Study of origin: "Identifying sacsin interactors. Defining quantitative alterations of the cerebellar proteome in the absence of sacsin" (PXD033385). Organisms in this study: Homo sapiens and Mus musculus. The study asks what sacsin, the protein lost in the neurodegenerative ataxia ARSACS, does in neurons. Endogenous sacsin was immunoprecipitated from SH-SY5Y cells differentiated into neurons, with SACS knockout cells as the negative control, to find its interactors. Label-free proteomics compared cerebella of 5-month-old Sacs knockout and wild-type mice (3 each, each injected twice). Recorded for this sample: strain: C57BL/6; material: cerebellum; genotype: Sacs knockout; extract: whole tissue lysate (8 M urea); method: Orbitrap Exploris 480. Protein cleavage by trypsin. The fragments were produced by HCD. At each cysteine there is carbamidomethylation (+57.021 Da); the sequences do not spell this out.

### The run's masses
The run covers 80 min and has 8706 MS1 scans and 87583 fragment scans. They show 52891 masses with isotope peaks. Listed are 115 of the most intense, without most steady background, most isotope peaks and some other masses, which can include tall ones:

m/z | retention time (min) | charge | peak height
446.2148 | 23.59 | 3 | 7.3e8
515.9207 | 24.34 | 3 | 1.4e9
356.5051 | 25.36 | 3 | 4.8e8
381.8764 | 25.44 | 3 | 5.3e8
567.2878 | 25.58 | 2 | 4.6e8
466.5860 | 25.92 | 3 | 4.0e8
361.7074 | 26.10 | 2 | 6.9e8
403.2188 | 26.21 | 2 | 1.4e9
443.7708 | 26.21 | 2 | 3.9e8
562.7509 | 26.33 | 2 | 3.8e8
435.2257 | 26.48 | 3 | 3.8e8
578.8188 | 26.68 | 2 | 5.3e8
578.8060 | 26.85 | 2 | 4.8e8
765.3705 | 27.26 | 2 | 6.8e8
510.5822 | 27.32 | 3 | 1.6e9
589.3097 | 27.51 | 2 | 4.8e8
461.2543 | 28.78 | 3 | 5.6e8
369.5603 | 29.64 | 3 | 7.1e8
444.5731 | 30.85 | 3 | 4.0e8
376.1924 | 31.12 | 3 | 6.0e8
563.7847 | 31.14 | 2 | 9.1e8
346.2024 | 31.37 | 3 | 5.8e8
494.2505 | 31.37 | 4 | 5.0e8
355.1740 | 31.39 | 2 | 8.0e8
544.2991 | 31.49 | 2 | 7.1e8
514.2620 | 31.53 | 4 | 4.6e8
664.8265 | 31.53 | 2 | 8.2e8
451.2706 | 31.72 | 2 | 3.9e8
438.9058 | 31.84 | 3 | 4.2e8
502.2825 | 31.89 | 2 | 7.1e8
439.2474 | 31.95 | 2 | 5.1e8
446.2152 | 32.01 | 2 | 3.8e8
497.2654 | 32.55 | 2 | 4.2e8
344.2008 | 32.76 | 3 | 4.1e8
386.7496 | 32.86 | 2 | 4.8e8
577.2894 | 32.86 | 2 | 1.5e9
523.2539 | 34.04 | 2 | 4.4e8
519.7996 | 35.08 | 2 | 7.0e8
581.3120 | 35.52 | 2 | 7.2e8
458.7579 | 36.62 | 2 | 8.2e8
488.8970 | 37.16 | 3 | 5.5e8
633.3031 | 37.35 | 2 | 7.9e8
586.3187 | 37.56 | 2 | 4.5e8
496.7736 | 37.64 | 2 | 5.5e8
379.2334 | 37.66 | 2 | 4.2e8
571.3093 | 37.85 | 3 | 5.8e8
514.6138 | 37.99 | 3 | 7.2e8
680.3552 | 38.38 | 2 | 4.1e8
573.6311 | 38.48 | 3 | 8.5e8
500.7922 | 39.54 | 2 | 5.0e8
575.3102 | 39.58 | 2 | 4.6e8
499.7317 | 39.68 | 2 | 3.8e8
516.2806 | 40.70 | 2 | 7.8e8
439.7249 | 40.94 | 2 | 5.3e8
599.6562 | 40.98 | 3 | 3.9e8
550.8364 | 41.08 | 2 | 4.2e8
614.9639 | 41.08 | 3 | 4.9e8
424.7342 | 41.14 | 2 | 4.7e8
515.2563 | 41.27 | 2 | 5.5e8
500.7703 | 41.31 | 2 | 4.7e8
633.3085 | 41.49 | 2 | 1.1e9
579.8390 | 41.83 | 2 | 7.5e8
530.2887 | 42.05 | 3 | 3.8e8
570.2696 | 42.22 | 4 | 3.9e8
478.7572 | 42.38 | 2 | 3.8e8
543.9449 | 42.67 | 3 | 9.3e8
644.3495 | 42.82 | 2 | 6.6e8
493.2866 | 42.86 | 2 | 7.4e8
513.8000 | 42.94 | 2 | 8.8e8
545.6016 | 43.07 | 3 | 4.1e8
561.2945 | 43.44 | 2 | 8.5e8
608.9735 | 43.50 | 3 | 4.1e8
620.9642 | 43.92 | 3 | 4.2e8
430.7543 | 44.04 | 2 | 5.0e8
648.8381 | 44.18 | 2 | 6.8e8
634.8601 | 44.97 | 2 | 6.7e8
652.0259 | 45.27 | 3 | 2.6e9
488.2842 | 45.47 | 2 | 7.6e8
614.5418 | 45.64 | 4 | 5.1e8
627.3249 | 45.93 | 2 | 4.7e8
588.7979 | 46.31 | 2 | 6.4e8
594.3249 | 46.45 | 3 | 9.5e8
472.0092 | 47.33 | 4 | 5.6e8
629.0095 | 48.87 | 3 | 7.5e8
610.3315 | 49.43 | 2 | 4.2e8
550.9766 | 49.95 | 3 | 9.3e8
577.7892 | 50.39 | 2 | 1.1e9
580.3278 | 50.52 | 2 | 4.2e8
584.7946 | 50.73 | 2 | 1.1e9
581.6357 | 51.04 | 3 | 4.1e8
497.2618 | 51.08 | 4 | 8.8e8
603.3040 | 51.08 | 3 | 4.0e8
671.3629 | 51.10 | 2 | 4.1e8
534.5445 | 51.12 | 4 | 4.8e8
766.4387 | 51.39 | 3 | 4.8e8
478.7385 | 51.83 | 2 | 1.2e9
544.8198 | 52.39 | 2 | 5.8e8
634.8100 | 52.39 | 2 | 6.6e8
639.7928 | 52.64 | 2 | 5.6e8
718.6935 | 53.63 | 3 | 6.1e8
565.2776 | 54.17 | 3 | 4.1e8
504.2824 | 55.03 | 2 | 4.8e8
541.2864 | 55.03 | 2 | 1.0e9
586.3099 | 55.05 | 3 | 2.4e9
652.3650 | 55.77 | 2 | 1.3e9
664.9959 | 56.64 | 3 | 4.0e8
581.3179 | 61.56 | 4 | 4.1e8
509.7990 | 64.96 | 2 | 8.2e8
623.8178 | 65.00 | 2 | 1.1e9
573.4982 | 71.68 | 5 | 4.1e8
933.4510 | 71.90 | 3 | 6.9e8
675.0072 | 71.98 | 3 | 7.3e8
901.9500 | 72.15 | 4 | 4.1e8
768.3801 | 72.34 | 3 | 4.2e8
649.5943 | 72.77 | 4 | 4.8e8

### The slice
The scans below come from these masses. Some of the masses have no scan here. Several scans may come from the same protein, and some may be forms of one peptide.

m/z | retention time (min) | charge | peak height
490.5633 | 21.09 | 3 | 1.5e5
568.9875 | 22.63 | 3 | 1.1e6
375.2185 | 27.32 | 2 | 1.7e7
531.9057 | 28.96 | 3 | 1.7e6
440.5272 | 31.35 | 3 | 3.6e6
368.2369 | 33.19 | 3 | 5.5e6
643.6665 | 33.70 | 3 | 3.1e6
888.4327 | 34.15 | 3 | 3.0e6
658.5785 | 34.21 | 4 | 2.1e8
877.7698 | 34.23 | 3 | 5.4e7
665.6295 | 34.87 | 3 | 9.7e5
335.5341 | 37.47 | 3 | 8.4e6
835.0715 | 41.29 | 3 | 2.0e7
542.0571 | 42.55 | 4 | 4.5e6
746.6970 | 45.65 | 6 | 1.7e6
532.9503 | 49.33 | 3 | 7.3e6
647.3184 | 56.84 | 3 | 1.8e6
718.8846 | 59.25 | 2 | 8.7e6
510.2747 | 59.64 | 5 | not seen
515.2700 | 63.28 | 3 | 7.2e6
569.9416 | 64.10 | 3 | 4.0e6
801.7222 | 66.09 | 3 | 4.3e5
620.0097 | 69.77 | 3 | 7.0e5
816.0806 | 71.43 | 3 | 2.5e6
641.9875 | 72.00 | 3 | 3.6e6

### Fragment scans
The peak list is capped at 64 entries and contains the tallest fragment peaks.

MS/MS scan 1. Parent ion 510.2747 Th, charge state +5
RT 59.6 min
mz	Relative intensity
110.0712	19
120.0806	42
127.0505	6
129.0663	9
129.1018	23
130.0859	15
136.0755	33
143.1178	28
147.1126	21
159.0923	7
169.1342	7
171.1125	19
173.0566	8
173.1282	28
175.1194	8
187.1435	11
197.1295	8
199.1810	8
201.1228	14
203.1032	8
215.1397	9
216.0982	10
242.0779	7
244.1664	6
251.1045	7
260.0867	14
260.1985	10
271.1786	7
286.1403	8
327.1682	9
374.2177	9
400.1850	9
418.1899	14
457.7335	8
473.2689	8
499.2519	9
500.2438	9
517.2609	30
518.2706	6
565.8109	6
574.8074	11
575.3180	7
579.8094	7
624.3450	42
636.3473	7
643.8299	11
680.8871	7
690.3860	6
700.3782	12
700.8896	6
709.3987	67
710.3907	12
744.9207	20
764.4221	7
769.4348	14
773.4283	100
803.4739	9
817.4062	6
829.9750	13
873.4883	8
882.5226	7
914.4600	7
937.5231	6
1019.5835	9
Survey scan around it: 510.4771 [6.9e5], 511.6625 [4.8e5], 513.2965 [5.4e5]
Match: TTTNVLGDSLGAGIVEHLSRHELK (99%)
From: Excitatory amino acid transporter 1 (Slc1a3, P56564)
Fragment assignments:
147.1126 y1
260.1985 y2
769.4348 y6
882.5226 y7
1019.5835 y8
574.8074 y9^2
624.3450 y10^2
680.8871 y11^2
709.3987 y12^2
473.2689 y12^3
744.9207 y13^2
773.4283 y14^2
829.9750 y15^2
873.4883 y16^2
203.1032 b2
418.1899 b4
517.2609 b5
129.1018 y1-H2O
130.0859 y1-NH3
565.8109 y9-H2O^2
700.8896 y12-NH3^2
764.4221 y14-H2O^2
286.1403 b3-H2O
400.1850 b4-H2O
499.2519 b5-H2O
500.2438 b5-NH3
129.0663 int GA
143.1178 int LG-CO
171.1125 int LG
173.0566 int GD
173.1282 int SL-CO
201.1228 int SL
216.0982 int TN
242.0779 int GDS-H2O
260.0867 int GDS
110.0712 Imm-H

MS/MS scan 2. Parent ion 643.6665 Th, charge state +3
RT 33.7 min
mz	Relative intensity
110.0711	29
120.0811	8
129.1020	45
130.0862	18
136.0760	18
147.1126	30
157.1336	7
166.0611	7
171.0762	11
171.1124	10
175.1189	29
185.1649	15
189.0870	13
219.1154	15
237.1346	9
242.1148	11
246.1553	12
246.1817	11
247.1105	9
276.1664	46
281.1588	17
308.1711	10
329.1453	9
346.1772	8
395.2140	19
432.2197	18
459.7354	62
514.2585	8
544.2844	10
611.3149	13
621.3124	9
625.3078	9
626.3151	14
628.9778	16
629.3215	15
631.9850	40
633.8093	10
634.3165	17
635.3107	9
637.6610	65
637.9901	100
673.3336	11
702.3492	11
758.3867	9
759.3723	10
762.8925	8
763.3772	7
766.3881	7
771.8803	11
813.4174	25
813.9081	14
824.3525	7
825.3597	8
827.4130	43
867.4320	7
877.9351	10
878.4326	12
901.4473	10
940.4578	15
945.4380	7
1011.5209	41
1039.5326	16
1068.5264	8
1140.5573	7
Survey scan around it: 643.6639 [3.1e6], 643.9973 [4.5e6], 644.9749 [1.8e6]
Match: QQLREQLDEVERETR (99%)
From: Intersectin-1 (Itsn1, Q9Z0R4)
Fragment assignments:
175.1189 y1
276.1664 y2
281.1588 y4^2
395.2140 y6^2
459.7354 y7^2
1011.5209 b8
1140.5573 b9
762.8925 b12^2
827.4130 b13^2
877.9351 b14^2
544.2844 y4-NH3
771.8803 y12-NH3^2
766.3881 b6-NH3
611.3149 b10-H2O^2
637.6610 precursor-H2O^3
637.9901 precursor-NH3^3
514.2585 int EVER
878.4326 b14^2 isotope

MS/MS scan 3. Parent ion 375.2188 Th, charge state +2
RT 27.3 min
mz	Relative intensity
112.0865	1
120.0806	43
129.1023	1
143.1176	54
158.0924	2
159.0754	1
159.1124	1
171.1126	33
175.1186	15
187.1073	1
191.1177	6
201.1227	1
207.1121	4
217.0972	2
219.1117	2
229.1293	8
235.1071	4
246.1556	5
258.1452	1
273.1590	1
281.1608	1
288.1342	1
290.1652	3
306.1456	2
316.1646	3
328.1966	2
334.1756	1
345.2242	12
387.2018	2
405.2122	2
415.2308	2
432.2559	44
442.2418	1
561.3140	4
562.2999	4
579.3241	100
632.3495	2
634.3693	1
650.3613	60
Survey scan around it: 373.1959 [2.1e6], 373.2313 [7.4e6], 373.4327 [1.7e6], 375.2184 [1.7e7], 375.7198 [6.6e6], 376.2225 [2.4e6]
Match: VAFSVAR (90%) / VAFSAVR (5%)
The fragments do not clearly separate these candidates.
From: Large ribosomal subunit protein uL3 (Rpl3, P27659)
Fragment assignments, assuming the first:
175.1186 y1
246.1556 y2
345.2242 y3
432.2559 y4
579.3241 y5
290.1652 y5^2
650.3613 y6
171.1126 b2
405.2122 b4
158.0924 y1-NH3
229.1293 y2-NH3
328.1966 y3-NH3
415.2308 y4-NH3
561.3140 y5-H2O
562.2999 y5-NH3
281.1608 y5-H2O^2
632.3495 y6-H2O
387.2018 b4-H2O
143.1176 a2
159.1124 int SV-CO
187.1073 int SV
191.1177 int AF-CO
207.1121 int FS-CO
217.0972 int FS-H2O
219.1117 int AF
235.1071 int FS
258.1452 int SVA
288.1342 int AFS-H2O
306.1456 int AFS
316.1646 int FSV-H2O
334.1756 int FSV
112.0865 Imm-R-NH3
120.0806 Imm-F

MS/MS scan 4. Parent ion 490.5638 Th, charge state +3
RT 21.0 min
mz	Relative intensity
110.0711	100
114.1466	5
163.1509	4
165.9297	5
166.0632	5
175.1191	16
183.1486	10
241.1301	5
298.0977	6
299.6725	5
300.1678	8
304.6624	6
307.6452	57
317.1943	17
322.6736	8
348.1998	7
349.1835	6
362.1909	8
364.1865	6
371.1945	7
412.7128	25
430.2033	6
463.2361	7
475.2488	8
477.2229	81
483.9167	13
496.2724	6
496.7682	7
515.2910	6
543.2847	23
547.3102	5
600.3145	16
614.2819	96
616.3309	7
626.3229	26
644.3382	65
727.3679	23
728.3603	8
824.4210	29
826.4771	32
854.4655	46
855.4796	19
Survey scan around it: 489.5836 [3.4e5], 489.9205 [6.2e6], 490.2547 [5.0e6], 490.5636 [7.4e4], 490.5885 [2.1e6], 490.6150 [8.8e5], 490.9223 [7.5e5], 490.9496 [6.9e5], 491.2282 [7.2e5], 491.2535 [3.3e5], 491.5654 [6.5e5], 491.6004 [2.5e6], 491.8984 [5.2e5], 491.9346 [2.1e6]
Match: no peptide assigned

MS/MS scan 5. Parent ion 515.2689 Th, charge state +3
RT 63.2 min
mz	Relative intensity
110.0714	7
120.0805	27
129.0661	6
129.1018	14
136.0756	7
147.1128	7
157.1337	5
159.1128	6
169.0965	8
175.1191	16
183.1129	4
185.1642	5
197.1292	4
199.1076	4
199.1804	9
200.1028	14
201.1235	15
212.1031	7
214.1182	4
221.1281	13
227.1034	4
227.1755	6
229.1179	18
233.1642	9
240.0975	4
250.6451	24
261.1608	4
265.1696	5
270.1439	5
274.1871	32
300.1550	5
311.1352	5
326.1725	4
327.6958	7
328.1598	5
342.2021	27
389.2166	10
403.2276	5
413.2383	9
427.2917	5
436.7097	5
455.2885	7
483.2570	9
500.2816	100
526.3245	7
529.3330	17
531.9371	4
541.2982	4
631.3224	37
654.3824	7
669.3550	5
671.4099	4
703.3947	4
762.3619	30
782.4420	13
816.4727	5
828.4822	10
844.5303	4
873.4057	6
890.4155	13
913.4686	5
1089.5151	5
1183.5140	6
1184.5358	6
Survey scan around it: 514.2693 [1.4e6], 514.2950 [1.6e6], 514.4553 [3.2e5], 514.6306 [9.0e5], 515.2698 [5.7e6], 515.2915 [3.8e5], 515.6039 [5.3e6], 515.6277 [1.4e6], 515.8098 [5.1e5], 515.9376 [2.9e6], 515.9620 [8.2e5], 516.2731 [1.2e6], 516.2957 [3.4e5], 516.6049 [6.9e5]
Match: LDLIAQQMMPEVR (99%)
From: V-type proton ATPase subunit E 1 (Atp6v1e1, P50518)
Fragment assignments:
175.1191 y1
274.1871 y2
403.2276 y3
500.2816 y4
250.6451 y4^2
631.3224 y5
762.3619 y6
890.4155 y7
1089.5151 y9
229.1179 b2
342.2021 b3
455.2885 b4
526.3245 b5
654.3824 b6
782.4420 b7
483.2570 y4-NH3
436.7097 y7-H2O^2
201.1235 a2
427.2917 a4
199.1076 int PE-CO
199.1804 int LI-CO
200.1028 int AQ
227.1034 int PE
227.1755 int LI
326.1725 int PEV
328.1598 int AQQ
413.2383 int DLIA

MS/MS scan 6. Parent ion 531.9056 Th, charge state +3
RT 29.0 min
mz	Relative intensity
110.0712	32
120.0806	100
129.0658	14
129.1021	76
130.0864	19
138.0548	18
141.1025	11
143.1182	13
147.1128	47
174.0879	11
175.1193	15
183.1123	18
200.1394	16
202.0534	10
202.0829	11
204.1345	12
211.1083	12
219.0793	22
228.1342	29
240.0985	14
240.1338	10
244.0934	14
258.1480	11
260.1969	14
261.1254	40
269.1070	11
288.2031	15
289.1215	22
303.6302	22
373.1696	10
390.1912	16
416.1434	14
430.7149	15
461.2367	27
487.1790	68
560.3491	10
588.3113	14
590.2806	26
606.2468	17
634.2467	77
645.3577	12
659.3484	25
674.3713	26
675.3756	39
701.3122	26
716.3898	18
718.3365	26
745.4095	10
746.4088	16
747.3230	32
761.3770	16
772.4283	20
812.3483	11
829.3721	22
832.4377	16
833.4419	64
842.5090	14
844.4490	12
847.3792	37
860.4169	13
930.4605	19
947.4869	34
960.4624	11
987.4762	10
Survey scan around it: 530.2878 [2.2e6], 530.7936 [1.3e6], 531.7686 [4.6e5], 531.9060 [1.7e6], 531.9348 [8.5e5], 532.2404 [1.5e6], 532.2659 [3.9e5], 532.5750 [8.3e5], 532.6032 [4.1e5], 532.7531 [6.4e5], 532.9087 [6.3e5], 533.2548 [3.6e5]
Match: HMM[+15.9949]AFIEQEANEK (95%)
From: V-type proton ATPase subunit E 1 (Atp6v1e1, P50518) (or a close relative)
Fragment assignments:
147.1128 y1
461.2367 y4
590.2806 y5
718.3365 y6
847.3792 y7
960.4624 y8
269.1070 b2
416.1434 b3
487.1790 b4
244.0934 b4^2
634.2467 b5
129.1021 y1-H2O
130.0864 y1-NH3
258.1480 y2-H2O
373.1696 y3-NH3
701.3122 y6-NH3
829.3721 y7-H2O
219.0793 int M[+15.9949]A
110.0712 Imm-H
120.0806 Imm-F

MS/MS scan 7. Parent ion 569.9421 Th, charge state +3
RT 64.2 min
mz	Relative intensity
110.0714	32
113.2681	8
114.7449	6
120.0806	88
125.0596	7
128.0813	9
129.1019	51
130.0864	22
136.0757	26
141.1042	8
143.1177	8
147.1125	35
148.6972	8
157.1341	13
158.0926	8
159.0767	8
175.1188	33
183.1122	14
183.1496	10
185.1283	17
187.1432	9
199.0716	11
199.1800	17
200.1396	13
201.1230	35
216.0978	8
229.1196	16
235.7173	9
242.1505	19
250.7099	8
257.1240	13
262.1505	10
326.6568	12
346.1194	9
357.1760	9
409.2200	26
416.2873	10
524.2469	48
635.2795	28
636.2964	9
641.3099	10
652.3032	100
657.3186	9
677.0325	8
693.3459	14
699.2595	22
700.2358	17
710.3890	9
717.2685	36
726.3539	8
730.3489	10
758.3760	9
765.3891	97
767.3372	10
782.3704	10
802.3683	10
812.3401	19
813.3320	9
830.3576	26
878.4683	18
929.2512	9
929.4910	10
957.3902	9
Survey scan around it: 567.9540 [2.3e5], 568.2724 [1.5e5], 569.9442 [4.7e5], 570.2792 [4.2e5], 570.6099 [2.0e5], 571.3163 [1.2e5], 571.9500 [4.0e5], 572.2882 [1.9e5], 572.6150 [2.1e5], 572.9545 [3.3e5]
Match: QQSEEDLLLQDFSR (99%)
From: Translocon-associated protein subunit gamma (Ssr3, Q9DCF9)
Fragment assignments:
175.1188 y1
262.1505 y2
409.2200 y3
524.2469 y4
652.3032 y5
326.6568 y5^2
765.3891 y6
878.4683 y7
726.3539 y12^2
257.1240 b2
717.2685 b6
830.3576 b7
158.0926 y1-NH3
635.2795 y5-NH3
699.2595 b6-H2O
700.2358 b6-NH3
812.3401 b7-H2O
813.3320 b7-NH3
201.1230 int DL-CO
216.0978 int QS
229.1196 int DL
242.1505 int LQ
357.1760 int LQD
120.0806 Imm-F

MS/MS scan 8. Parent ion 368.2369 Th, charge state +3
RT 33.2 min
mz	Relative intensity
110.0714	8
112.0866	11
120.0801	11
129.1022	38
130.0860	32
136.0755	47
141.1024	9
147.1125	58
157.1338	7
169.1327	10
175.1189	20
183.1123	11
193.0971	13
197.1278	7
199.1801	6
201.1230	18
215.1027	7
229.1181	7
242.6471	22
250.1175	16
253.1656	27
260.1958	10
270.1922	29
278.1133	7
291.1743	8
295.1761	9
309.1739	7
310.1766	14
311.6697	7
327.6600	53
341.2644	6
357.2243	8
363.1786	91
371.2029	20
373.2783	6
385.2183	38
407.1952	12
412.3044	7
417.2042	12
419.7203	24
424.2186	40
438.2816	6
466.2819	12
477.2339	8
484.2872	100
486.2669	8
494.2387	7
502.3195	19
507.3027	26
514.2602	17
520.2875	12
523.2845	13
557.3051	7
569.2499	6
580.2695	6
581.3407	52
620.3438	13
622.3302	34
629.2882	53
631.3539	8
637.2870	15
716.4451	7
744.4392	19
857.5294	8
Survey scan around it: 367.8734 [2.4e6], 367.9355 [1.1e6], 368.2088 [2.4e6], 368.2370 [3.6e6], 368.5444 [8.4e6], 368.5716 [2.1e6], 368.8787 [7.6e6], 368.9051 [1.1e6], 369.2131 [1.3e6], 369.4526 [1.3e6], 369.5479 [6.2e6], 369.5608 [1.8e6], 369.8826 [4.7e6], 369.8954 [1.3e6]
Match: VTRYPLIIK (99%)
From: Intersectin-1 (Itsn1, Q9Z0R4)
Fragment assignments:
147.1125 y1
260.1958 y2
373.2783 y3
502.3195 y8^2
201.1230 b2
357.2243 b3
520.2875 b4
309.1739 b5^2
129.1022 y1-H2O
130.0860 y1-NH3
183.1123 b2-H2O
112.0866 Imm-R-NH3
136.0755 Imm-Y

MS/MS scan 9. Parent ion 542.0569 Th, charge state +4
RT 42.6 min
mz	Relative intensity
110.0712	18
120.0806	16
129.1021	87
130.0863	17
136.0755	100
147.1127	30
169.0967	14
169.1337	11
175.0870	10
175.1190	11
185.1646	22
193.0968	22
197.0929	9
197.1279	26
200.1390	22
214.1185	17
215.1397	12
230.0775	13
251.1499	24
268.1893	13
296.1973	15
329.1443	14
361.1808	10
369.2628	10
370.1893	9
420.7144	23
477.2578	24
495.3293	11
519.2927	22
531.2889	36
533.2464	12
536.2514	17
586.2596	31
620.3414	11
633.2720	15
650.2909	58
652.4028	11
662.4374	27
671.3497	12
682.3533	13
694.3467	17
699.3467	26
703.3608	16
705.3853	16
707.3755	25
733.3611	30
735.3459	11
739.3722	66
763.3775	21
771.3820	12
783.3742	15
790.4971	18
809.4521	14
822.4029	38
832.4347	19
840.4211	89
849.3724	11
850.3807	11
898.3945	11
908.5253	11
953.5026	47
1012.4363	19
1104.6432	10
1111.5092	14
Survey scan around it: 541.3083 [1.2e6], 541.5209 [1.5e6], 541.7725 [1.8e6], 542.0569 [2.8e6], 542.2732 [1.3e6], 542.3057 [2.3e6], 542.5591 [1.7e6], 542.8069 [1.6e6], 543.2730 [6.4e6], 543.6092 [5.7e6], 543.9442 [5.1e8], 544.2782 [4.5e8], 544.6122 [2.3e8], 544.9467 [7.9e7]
Match: AKPVVPNKIEINVLNTCQK (90%)
From: MAP7 domain-containing protein 2 (Map7d2, A2AG50)
Fragment assignments:
147.1127 y1
536.2514 y4
650.2909 y5
763.3775 y6
200.1390 b2
495.3293 b5
129.1021 y1-H2O
130.0863 y1-NH3
633.2720 y5-NH3

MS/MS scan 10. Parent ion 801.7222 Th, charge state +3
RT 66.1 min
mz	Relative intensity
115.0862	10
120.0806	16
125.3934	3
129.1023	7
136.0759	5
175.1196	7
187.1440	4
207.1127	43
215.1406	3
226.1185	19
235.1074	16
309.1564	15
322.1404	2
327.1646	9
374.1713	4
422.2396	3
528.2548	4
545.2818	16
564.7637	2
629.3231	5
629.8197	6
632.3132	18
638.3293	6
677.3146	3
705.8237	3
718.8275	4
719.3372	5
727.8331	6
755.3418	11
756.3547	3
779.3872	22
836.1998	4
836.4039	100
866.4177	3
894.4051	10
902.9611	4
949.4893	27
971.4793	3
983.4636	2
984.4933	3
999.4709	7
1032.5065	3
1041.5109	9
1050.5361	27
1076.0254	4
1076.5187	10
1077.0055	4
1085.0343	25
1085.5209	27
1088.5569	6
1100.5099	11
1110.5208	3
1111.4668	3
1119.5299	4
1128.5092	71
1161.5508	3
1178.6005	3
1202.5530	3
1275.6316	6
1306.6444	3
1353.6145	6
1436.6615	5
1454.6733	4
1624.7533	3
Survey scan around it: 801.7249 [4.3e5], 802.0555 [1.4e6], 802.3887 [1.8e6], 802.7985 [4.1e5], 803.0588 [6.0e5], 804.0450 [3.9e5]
Match: SFSNYRPFEPQTLGFSPSWR (99%)
From: Selenide, water dikinase 2 (Sephs2, P97364)
Fragment assignments:
175.1196 y1
545.2818 y4
632.3132 y5
779.3872 y6
836.4039 y7
949.4893 y8
1050.5361 y9
1178.6005 y10
1275.6316 y11
638.3293 y11^2
902.9611 y15^2
984.4933 y16^2
1041.5109 y17^2
1085.0343 y18^2
235.1074 b2
322.1404 b3
755.3418 b6
999.4709 b8
1128.5092 b9
564.7637 b9^2
1353.6145 b11
677.3146 b11^2
1454.6733 b12
727.8331 b12^2
1624.7533 b14
528.2548 y4-NH3
1161.5508 y10-NH3
629.3231 y11-H2O^2
629.8197 y11-NH3^2
1076.0254 y18-H2O^2
1076.5187 y18-NH3^2
1111.4668 b9-NH3
1436.6615 b12-H2O
718.8275 b12-H2O^2
719.3372 b12-NH3^2
207.1127 a2
971.4793 a8
1100.5099 a9
187.1440 int TL-CO
215.1406 int TL
226.1185 int PQ
309.1564 int PQT-H2O
327.1646 int PQT
374.1713 int PFE
120.0806 Imm-F
136.0759 Imm-Y

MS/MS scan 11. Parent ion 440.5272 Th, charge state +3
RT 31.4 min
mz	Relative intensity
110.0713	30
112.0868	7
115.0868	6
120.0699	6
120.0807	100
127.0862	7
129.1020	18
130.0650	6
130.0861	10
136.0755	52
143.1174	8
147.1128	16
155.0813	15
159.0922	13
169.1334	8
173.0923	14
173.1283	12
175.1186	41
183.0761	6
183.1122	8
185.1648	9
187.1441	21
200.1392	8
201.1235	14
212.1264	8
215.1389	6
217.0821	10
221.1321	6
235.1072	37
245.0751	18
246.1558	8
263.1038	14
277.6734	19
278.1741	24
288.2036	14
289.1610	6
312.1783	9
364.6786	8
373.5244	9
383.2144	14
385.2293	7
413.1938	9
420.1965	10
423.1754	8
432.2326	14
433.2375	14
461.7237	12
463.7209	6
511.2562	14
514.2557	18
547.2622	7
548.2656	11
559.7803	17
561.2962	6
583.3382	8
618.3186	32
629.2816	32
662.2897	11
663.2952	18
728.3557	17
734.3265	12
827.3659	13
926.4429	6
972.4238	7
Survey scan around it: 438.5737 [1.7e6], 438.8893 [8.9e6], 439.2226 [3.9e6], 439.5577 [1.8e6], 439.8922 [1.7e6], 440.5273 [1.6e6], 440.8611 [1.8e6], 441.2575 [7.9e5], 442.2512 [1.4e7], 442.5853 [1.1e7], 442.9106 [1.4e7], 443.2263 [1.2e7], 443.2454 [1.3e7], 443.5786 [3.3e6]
Match: EAFDEVDMAHR (99%)
From: ADP-ribosylhydrolase ARH3 (Adprs, Q8CG72)
Fragment assignments:
175.1186 y1
312.1783 y2
383.2144 y3
514.2557 y4
629.2816 y5
728.3557 y6
364.6786 y6^2
972.4238 y8
420.1965 y7-H2O^2
183.0761 b2-H2O
173.0923 a2
110.0713 Imm-H
112.0868 Imm-R-NH3
120.0807 Imm-F

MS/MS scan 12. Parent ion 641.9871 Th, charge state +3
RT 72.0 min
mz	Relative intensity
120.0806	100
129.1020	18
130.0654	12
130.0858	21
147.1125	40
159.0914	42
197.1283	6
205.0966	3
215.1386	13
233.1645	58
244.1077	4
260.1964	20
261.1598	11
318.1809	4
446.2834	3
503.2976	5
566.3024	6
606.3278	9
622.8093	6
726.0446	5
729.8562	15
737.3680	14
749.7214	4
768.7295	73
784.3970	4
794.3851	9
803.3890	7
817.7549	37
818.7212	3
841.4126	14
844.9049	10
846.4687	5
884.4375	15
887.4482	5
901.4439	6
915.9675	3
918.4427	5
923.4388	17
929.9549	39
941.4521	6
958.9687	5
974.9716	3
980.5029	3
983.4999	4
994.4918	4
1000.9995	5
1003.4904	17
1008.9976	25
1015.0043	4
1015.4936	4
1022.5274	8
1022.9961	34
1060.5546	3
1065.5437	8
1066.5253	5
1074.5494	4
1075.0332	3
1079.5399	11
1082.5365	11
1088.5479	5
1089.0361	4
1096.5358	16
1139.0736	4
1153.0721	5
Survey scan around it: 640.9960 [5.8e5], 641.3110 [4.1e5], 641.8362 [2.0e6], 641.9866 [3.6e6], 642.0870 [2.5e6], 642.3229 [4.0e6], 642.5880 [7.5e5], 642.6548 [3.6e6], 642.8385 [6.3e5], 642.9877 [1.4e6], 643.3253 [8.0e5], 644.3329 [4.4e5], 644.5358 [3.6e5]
Match: ELNARPMEVFMCSVLK (99%)
From: Small COPII coat GTPase SAR1A (Sar1a, P36536)
Fragment assignments:
147.1125 y1
260.1964 y2
606.3278 y5
737.3680 y6
884.4375 y7
983.4999 y8
784.3970 y13^2
841.4126 y14^2
941.4521 b8
129.1020 y1-H2O
130.0858 y1-NH3
566.3024 b5-H2O
923.4388 b8-H2O
215.1386 a2
120.0806 Imm-F

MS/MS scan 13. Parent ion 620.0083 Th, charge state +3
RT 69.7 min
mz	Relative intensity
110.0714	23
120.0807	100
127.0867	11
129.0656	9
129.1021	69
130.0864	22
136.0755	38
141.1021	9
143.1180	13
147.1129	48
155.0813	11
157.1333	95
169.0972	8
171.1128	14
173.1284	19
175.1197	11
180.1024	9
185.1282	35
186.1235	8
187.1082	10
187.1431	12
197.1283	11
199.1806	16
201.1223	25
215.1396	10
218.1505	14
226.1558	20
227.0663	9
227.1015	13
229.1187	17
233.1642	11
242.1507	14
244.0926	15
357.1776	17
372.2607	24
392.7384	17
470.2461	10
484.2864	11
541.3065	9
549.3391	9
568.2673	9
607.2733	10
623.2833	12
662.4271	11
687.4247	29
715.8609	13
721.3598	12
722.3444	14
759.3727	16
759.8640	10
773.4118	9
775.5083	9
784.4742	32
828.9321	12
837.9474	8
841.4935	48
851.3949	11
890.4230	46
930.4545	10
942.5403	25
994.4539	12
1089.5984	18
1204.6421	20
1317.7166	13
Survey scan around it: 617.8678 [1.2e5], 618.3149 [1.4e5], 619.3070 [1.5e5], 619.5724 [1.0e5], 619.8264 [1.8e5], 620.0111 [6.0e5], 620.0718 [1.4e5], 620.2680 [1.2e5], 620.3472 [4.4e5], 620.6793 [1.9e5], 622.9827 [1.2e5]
Match: ALQDILDFTGPPAFPKK (99%)
From: MAP7 domain-containing protein 2 (Map7d2, A2AG50)
Fragment assignments:
147.1129 y1
372.2607 y3
687.4247 y6
784.4742 y7
392.7384 y7^2
841.4935 y8
942.5403 y9
1089.5984 y10
1204.6421 y11
1317.7166 y12
773.4118 y14^2
185.1282 b2
541.3065 b5
129.1021 y1-H2O
130.0864 y1-NH3
828.9321 y15-NH3^2
157.1333 a2
127.0867 int GP-CO
141.1021 int PA-CO
155.0813 int GP
169.0972 int PA
201.1223 int DI-CO
226.1558 int PK
229.1187 int DI
242.1507 int LQ
244.0926 int QD
357.1776 int LQD
120.0807 Imm-F

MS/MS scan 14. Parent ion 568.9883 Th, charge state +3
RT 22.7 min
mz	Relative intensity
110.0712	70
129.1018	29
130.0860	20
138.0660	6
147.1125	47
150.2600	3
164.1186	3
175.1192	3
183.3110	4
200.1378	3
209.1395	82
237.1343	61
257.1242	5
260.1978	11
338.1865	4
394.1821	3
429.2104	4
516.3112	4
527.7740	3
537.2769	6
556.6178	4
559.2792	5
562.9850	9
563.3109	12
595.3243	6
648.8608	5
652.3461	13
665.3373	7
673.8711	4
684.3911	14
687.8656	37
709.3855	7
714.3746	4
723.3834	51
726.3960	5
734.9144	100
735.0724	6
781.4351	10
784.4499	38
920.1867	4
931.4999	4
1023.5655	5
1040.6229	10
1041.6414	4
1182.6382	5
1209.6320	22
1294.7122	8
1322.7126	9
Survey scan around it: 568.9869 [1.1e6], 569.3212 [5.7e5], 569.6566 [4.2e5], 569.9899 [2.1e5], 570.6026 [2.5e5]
Match: HVTAQQPSRLAGGAAIK (99%)
From: Heterogeneous nuclear ribonucleoprotein D-like (HNRNPDL, O14979, Homo sapiens)
Fragment assignments:
147.1125 y1
260.1978 y2
516.3112 y6
1040.6229 y11
684.3911 y14^2
734.9144 y15^2
784.4499 y16^2
237.1343 b2
537.2769 b5
665.3373 b6
595.3243 b11^2
652.3461 b13^2
687.8656 b14^2
723.3834 b15^2
129.1018 y1-H2O
130.0860 y1-NH3
726.3960 y15-NH3^2
714.3746 b15-H2O^2
209.1395 a2
562.9850 precursor-H2O^3
563.3109 precursor-NH3^3
257.1242 int QQ
429.2104 int TAQQ
110.0712 Imm-H

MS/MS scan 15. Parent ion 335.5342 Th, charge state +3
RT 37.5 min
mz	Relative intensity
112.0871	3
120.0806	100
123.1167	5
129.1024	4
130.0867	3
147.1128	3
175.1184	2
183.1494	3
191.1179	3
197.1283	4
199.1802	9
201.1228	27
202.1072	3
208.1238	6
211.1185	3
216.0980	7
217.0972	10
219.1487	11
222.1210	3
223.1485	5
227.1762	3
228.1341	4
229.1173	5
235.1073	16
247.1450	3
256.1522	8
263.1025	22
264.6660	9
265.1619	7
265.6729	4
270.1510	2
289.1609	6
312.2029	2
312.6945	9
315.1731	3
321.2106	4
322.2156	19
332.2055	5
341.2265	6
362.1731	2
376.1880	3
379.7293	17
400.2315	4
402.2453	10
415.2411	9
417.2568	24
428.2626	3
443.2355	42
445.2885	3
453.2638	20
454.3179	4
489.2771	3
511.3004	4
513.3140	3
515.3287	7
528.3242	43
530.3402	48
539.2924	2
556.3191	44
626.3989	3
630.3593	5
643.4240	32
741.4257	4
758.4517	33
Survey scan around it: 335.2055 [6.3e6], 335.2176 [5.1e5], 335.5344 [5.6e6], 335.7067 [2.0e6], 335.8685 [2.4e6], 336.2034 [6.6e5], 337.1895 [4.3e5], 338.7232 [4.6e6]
Match: VFDLLNRK (99%)
From: Kinesin-like protein KIF2A (Kif2a, P28740)
Fragment assignments:
147.1128 y1
417.2568 y3
530.3402 y4
265.6729 y4^2
643.4240 y5
322.2156 y5^2
758.4517 y6
379.7293 y6^2
453.2638 y7^2
247.1450 b2
362.1731 b3
129.1024 y1-H2O
130.0867 y1-NH3
400.2315 y3-NH3
513.3140 y4-NH3
626.3989 y5-NH3
741.4257 y6-NH3
219.1487 a2
199.1802 int LL-CO
201.1228 int DL-CO
227.1762 int LL
228.1341 int LN
229.1173 int DL
235.1073 int FD-CO
263.1025 int FD
376.1880 int FDL
112.0871 Imm-R-NH3
120.0806 Imm-F

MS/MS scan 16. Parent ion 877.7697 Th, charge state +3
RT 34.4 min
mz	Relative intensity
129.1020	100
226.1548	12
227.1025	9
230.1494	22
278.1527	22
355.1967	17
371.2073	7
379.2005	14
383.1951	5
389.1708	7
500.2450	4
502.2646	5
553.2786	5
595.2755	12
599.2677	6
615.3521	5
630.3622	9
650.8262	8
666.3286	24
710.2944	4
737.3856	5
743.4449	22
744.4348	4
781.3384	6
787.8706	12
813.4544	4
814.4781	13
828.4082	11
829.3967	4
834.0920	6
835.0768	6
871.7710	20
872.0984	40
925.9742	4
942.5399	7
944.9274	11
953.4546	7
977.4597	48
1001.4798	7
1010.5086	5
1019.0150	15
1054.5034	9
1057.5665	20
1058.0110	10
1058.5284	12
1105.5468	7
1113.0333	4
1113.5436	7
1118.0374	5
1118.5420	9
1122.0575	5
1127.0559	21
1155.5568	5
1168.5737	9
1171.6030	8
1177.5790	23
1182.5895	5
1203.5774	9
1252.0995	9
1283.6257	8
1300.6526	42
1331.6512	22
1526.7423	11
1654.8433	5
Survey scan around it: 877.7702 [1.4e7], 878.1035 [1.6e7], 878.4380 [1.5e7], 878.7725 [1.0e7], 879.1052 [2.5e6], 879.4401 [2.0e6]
Match: KPYQLIAQDNEPEKPVADSETKM (99%)
From: Excitatory amino acid transporter 1 (Slc1a3, P56564)
Fragment assignments:
278.1527 y2
379.2005 y3
595.2755 y5
710.2944 y6
781.3384 y7
977.4597 y9
1105.5468 y10
553.2786 y10^2
1331.6512 y12
666.3286 y12^2
787.8706 y14^2
944.9274 y17^2
1001.4798 y18^2
1058.0110 y19^2
1203.5774 y21^2
1252.0995 y22^2
835.0768 y22^3
226.1548 b2
630.3622 b5
743.4449 b6
814.4781 b7
942.5399 b8
1057.5665 b9
1171.6030 b10
1300.6526 b11
650.8262 b11^2
1526.7423 b13
1654.8433 b14
1019.0150 b18^2
1127.0559 b20^2
1177.5790 b21^2
1113.0333 y20-H2O^2
371.2073 b3-H2O
500.2450 b4-NH3
1283.6257 b11-NH3
1010.5086 b18-NH3^2
1118.5420 b20-NH3^2
1168.5737 b21-H2O^2
871.7710 precursor-H2O^3
872.0984 precursor-NH3^3
227.1025 int EP
230.1494 int TK
355.1967 int PEK
383.1951 int PVAD
502.2646 int PYQL
599.2677 int PVADSE
615.3521 int PYQLI
1113.5436 y20-H2O^2 isotope

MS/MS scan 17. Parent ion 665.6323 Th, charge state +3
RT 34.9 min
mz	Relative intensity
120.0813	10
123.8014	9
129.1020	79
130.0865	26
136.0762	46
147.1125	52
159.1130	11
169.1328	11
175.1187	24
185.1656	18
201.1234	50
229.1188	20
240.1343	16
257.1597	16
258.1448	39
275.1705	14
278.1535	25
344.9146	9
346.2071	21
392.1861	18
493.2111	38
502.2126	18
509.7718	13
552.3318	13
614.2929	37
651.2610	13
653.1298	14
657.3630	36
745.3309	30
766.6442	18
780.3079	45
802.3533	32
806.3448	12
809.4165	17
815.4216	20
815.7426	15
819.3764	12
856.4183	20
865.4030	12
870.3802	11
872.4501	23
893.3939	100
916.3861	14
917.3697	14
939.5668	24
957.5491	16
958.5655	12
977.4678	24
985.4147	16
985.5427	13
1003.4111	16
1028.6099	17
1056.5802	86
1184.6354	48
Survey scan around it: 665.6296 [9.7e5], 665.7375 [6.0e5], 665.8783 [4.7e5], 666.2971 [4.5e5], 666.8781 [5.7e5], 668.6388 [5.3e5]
Match: NRDVEMGNSVIEEN[+0.9840]EMK (95%)
From: Excitatory amino acid transporter 1 (Slc1a3, P56564)
Fragment assignments:
147.1125 y1
278.1535 y2
651.2610 y5
780.3079 y6
893.3939 y7
614.2929 b5
745.3309 b6
802.3533 b7
916.3861 b8
1003.4111 b9
502.2126 b9^2
129.1020 y1-H2O
130.0865 y1-NH3
985.4147 b9-H2O
493.2111 b9-H2O^2

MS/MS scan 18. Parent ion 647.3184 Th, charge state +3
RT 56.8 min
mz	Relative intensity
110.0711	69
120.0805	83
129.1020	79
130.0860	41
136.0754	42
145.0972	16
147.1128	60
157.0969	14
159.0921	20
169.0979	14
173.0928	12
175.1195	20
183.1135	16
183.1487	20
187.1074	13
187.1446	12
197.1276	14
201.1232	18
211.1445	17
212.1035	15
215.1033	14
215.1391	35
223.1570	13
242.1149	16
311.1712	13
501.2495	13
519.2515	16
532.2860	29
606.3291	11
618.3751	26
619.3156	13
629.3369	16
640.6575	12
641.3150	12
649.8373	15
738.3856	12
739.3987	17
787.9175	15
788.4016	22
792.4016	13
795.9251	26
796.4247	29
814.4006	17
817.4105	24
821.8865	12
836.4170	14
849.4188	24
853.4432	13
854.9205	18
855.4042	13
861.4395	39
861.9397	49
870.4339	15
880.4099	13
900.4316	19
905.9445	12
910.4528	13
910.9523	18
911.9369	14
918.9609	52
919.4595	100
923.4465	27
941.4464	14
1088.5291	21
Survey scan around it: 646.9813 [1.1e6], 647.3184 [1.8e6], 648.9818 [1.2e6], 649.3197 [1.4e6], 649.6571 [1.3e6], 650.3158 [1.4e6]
Against scan 12, the neutral mass is about 15.99 Da heavier. Shared peaks include scan 12's b8, y1 and y5. Moved by the same mass, divided by the ion's charge: scan 12's y7 to 900.4316, y13^2 to 792.4016, y14^2 to 849.4188.
Match: ELNARPMEVFM[+15.9949]CSVLK (90%)
From: Small COPII coat GTPase SAR1A (Sar1a, P36536)
Fragment assignments:
147.1128 y1
606.3291 y5
900.4316 y7
792.4016 y13^2
849.4188 y14^2
905.9445 y15^2
941.4464 b8
129.1020 y1-H2O
130.0860 y1-NH3
817.4105 y14-CH4SO^2
923.4465 b8-H2O
215.1391 a2
641.3150 precursor-H2O^3
120.0805 Imm-F

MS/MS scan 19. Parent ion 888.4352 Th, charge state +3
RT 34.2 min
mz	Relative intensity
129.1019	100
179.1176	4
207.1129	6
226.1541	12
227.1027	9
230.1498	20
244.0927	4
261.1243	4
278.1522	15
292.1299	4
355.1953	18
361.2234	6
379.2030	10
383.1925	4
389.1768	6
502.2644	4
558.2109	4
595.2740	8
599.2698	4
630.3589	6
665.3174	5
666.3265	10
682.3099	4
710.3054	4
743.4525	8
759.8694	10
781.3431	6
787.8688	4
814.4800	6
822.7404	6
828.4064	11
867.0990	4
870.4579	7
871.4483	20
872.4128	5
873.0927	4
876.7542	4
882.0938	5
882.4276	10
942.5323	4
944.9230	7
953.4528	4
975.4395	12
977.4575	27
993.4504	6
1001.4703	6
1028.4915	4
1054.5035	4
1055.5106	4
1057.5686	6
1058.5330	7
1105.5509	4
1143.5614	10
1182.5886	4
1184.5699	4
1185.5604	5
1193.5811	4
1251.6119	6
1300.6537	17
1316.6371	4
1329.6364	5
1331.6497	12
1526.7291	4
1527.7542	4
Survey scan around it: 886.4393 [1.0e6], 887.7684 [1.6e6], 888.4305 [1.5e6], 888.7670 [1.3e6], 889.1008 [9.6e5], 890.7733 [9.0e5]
Match: KPYQLIAQDNEP[+15.9949]EKP[+15.9949]VADSETKM (40%)
From: Excitatory amino acid transporter 1 (Slc1a3, P56564), if the peptide is right
Fragment assignments:
278.1522 y2
379.2030 y3
595.2740 y5
710.3054 y6
781.3431 y7
993.4504 y9
226.1541 b2
630.3589 b5
743.4525 b6
814.4800 b7
942.5323 b8
1057.5686 b9
1300.6537 b11
1193.5811 b21^2
261.1243 y2-NH3
975.4395 y9-H2O
1184.5699 b21-H2O^2
361.2234 a3
882.4276 precursor-H2O^3
502.2644 int PYQL

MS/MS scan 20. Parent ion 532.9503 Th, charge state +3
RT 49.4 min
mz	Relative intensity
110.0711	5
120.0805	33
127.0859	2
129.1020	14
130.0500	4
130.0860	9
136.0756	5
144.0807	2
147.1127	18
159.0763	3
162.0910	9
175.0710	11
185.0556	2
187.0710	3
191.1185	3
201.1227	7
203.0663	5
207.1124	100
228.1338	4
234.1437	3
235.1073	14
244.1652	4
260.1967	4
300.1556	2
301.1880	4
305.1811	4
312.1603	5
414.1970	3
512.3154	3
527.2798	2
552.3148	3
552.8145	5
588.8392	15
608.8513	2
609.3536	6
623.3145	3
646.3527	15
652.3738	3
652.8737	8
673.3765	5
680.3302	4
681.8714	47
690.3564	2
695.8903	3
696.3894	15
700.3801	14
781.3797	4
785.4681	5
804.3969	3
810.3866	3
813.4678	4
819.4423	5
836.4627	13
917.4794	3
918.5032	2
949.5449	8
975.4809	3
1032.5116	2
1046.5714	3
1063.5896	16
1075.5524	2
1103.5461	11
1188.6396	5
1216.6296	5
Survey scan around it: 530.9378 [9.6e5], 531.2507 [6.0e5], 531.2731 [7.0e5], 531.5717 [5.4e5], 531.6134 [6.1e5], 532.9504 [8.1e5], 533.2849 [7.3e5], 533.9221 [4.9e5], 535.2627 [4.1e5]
Match: SFADINLYREQIK (99%)
From: GTPase NRas (Nras, P08556)
Fragment assignments:
147.1127 y1
260.1967 y2
836.4627 y6
949.5449 y7
1063.5896 y8
588.8392 y9^2
646.3527 y10^2
681.8714 y11^2
235.1073 b2
129.1020 y1-H2O
130.0860 y1-NH3
819.4423 y6-NH3
207.1124 a2
527.2798 precursor-NH3^3
159.0763 int AD-CO
187.0710 int AD
228.1338 int IN
300.1556 int ADI
414.1970 int ADIN
120.0805 Imm-F
136.0756 Imm-Y

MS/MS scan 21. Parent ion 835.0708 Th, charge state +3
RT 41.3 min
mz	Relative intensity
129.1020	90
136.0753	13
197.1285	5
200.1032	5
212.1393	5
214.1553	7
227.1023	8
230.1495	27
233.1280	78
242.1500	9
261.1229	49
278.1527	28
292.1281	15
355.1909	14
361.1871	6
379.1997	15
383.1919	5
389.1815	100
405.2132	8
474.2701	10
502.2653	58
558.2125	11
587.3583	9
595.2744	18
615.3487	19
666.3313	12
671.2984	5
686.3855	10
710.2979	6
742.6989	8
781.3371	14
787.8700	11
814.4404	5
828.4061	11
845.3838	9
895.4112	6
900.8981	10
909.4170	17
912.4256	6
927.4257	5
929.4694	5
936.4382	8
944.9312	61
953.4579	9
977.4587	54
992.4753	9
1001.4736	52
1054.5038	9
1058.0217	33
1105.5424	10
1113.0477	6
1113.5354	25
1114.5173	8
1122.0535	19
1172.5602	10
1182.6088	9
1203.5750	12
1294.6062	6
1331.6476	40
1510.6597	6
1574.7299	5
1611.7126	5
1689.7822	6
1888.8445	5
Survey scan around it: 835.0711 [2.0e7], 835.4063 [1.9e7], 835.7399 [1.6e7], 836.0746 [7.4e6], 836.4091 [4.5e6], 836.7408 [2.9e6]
Against scan 16, the neutral mass is about 128.10 Da lighter. Shared peaks include that scan's y9, y12, y12^2, y14^2, y17^2, y18^2, y19^2 and y21^2. Shifted by that mass: scan 16's b5 to 502.2653 (b4 here), b6 to 615.3487 (b5 here), b7 to 686.3855 (b6 here), b8 to 814.4404 (b7 here), b9 to 929.4694 (b8 here).
Match: PYQLIAQDNEPEKPVADSETKM (99%)
From: Excitatory amino acid transporter 1 (Slc1a3, P56564)
Fragment assignments:
278.1527 y2
379.1997 y3
595.2744 y5
710.2979 y6
781.3371 y7
977.4587 y9
1331.6476 y12
666.3313 y12^2
1574.7299 y14
787.8700 y14^2
845.3838 y15^2
909.4170 y16^2
1888.8445 y17
944.9312 y17^2
1001.4736 y18^2
1058.0217 y19^2
1122.0535 y20^2
1203.5750 y21^2
261.1229 b2
389.1815 b3
502.2653 b4
615.3487 b5
686.3855 b6
814.4404 b7
929.4694 b8
1172.5602 b10
1113.5354 b20^2
900.8981 y16-NH3^2
992.4753 y18-H2O^2
1113.0477 y20-H2O^2
233.1280 a2
361.1871 a3
474.2701 a4
587.3583 a5
197.1285 int PV
200.1032 int AQ
212.1393 int TK-H2O
214.1553 int QL-CO
227.1023 int EP
230.1495 int TK
242.1500 int QL
292.1281 int YQ
383.1919 int PVAD
405.2132 int YQL
136.0753 Imm-Y

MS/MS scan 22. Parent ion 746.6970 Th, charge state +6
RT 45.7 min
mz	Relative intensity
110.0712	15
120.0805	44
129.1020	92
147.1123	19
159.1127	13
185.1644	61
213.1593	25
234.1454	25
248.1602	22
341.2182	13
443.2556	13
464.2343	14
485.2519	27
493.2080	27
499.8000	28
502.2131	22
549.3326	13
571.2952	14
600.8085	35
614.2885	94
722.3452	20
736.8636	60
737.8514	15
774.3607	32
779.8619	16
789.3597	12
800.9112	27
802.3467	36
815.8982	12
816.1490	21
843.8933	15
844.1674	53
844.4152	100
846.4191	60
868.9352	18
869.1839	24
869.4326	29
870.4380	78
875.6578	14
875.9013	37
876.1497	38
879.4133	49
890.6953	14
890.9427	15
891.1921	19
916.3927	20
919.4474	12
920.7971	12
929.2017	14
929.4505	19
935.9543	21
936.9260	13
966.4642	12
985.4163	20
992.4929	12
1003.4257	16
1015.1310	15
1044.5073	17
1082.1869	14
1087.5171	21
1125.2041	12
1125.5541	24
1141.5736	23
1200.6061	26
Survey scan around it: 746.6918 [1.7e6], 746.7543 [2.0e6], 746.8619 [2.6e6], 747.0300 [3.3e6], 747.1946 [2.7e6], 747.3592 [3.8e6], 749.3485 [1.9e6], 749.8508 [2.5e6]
Compared with scan 17, this peptide measures about 2480.26 Da heavier. The peaks in common include that scan's b5, b7, b8, b9, b9^2 and y1.
Match: NRDVEMGNSVIEENEMKKPYQLIAQDNEPEKPVADSETK (99%)
From: Excitatory amino acid transporter 1 (Slc1a3, P56564)
Fragment assignments:
147.1123 y1
248.1602 y2
464.2343 y4
846.4191 y8
1200.6061 y11
600.8085 y11^2
722.3452 y13^2
779.8619 y14^2
843.8933 y15^2
879.4133 y16^2
935.9543 y17^2
992.4929 y18^2
1044.5073 y27^3
1087.5171 y28^3
1125.2041 y29^3
485.2519 b4
614.2885 b5
802.3467 b7
916.3927 b8
1003.4257 b9
502.2131 b9^2
129.1020 y1-H2O
985.4163 b9-H2O
493.2080 b9-H2O^2

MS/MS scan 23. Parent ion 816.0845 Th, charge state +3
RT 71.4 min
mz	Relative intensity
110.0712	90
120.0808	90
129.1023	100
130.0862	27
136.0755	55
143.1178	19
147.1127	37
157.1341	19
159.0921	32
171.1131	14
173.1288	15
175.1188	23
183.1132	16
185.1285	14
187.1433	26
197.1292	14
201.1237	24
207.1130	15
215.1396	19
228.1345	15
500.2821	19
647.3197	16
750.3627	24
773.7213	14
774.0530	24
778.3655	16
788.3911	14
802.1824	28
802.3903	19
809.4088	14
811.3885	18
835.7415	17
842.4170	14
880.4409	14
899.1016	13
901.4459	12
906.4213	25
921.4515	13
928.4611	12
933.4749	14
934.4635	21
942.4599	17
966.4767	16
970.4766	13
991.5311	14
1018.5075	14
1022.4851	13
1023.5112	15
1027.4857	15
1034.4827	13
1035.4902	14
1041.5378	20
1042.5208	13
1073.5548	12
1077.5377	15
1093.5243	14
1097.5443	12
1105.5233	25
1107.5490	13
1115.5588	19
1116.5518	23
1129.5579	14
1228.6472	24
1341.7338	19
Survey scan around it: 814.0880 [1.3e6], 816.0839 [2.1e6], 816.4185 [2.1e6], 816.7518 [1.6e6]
Match: VSNTLESRLDLIAQQMM[+15.9949]PEVR (95%) / VSNTLESRLDLIAQQM[+15.9949]MPEVR (5%)
The doubt is over which residue is modified.
From: V-type proton ATPase subunit E 1 (Atp6v1e1, P50518)
Fragment assignments, assuming the first:
175.1188 y1
500.2821 y4
647.3197 y5
778.3655 y6
906.4213 y7
1034.4827 y8
1105.5233 y9
966.4767 y16^2
1073.5548 y18^2
1115.5588 b10
1228.6472 b11
1341.7338 b12
842.4170 y7-CH4SO
970.4766 y8-CH4SO
1097.5443 b10-H2O
1035.4902 y8 isotope

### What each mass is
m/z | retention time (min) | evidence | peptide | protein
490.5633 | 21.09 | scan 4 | unassigned | -
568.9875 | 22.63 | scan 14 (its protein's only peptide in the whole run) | HVTAQQPSRLAGGAAIK | HNRNPDL (rests on one peptide)
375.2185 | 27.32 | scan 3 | VAFSVAR | Rpl3
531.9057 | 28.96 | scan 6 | HMM[+15.9949]AFIEQEANEK | Atp6v1e1 (or a close relative)
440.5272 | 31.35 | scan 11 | EAFDEVDMAHR | Adprs
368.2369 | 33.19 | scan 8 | VTRYPLIIK | Itsn1
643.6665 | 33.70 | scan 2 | QQLREQLDEVERETR | Itsn1
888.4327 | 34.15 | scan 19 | KPYQLIAQDNEP[+15.9949]EKP[+15.9949]VADSETKM (only a guess) | Slc1a3, if the peptide is right
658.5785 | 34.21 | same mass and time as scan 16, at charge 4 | KPYQLIAQDNEPEKPVADSETKM | Slc1a3
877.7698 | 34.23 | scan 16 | KPYQLIAQDNEPEKPVADSETKM | Slc1a3
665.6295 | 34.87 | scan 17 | NRDVEMGNSVIEEN[+0.9840]EMK | Slc1a3
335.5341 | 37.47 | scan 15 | VFDLLNRK | Kif2a
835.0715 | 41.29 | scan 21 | PYQLIAQDNEPEKPVADSETKM | Slc1a3
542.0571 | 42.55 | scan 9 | AKPVVPNKIEINVLNTCQK | Map7d2
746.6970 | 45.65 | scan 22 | NRDVEMGNSVIEENEMKKPYQLIAQDNEPEKPVADSETK | Slc1a3
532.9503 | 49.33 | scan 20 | SFADINLYREQIK | Nras
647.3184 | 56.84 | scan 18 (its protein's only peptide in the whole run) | ELNARPMEVFM[+15.9949]CSVLK | Sar1a (rests on one peptide)
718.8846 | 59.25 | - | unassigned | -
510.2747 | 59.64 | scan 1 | TTTNVLGDSLGAGIVEHLSRHELK | Slc1a3
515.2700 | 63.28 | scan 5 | LDLIAQQMMPEVR | Atp6v1e1
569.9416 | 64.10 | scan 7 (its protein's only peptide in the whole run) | QQSEEDLLLQDFSR | Ssr3 (rests on one peptide)
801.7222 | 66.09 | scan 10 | SFSNYRPFEPQTLGFSPSWR | Sephs2
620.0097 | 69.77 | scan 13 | ALQDILDFTGPPAFPKK | Map7d2
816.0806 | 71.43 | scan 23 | VSNTLESRLDLIAQQMM[+15.9949]PEVR (site uncertain) | Atp6v1e1
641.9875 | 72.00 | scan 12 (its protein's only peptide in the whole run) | ELNARPMEVFMCSVLK | Sar1a (rests on one peptide)

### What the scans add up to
- Scans 1, 16, 17, 21 and 22: 5 peptides of Excitatory amino acid transporter 1 (Slc1a3, P56564). These scans cover residues 480-543 of its 543 residues. Scan 19 may belong here too.
- Scans 2 and 8: 2 peptides of Intersectin-1 (Itsn1, Q9Z0R4). These scans cover residues 579-593 and 1375-1383 of its 1714 residues.
- Scans 5, 6 and 23: 3 peptides of V-type proton ATPase subunit E 1 (Atp6v1e1, P50518). These scans cover residues 14-26 and 192-212 of its 226 residues. 1 of the peptides could also come from a close relative.
- Scans 9 and 13: 2 peptides of MAP7 domain-containing protein 2 (Map7d2, A2AG50). These scans cover residues 628-646 and 734-750 of its 781 residues.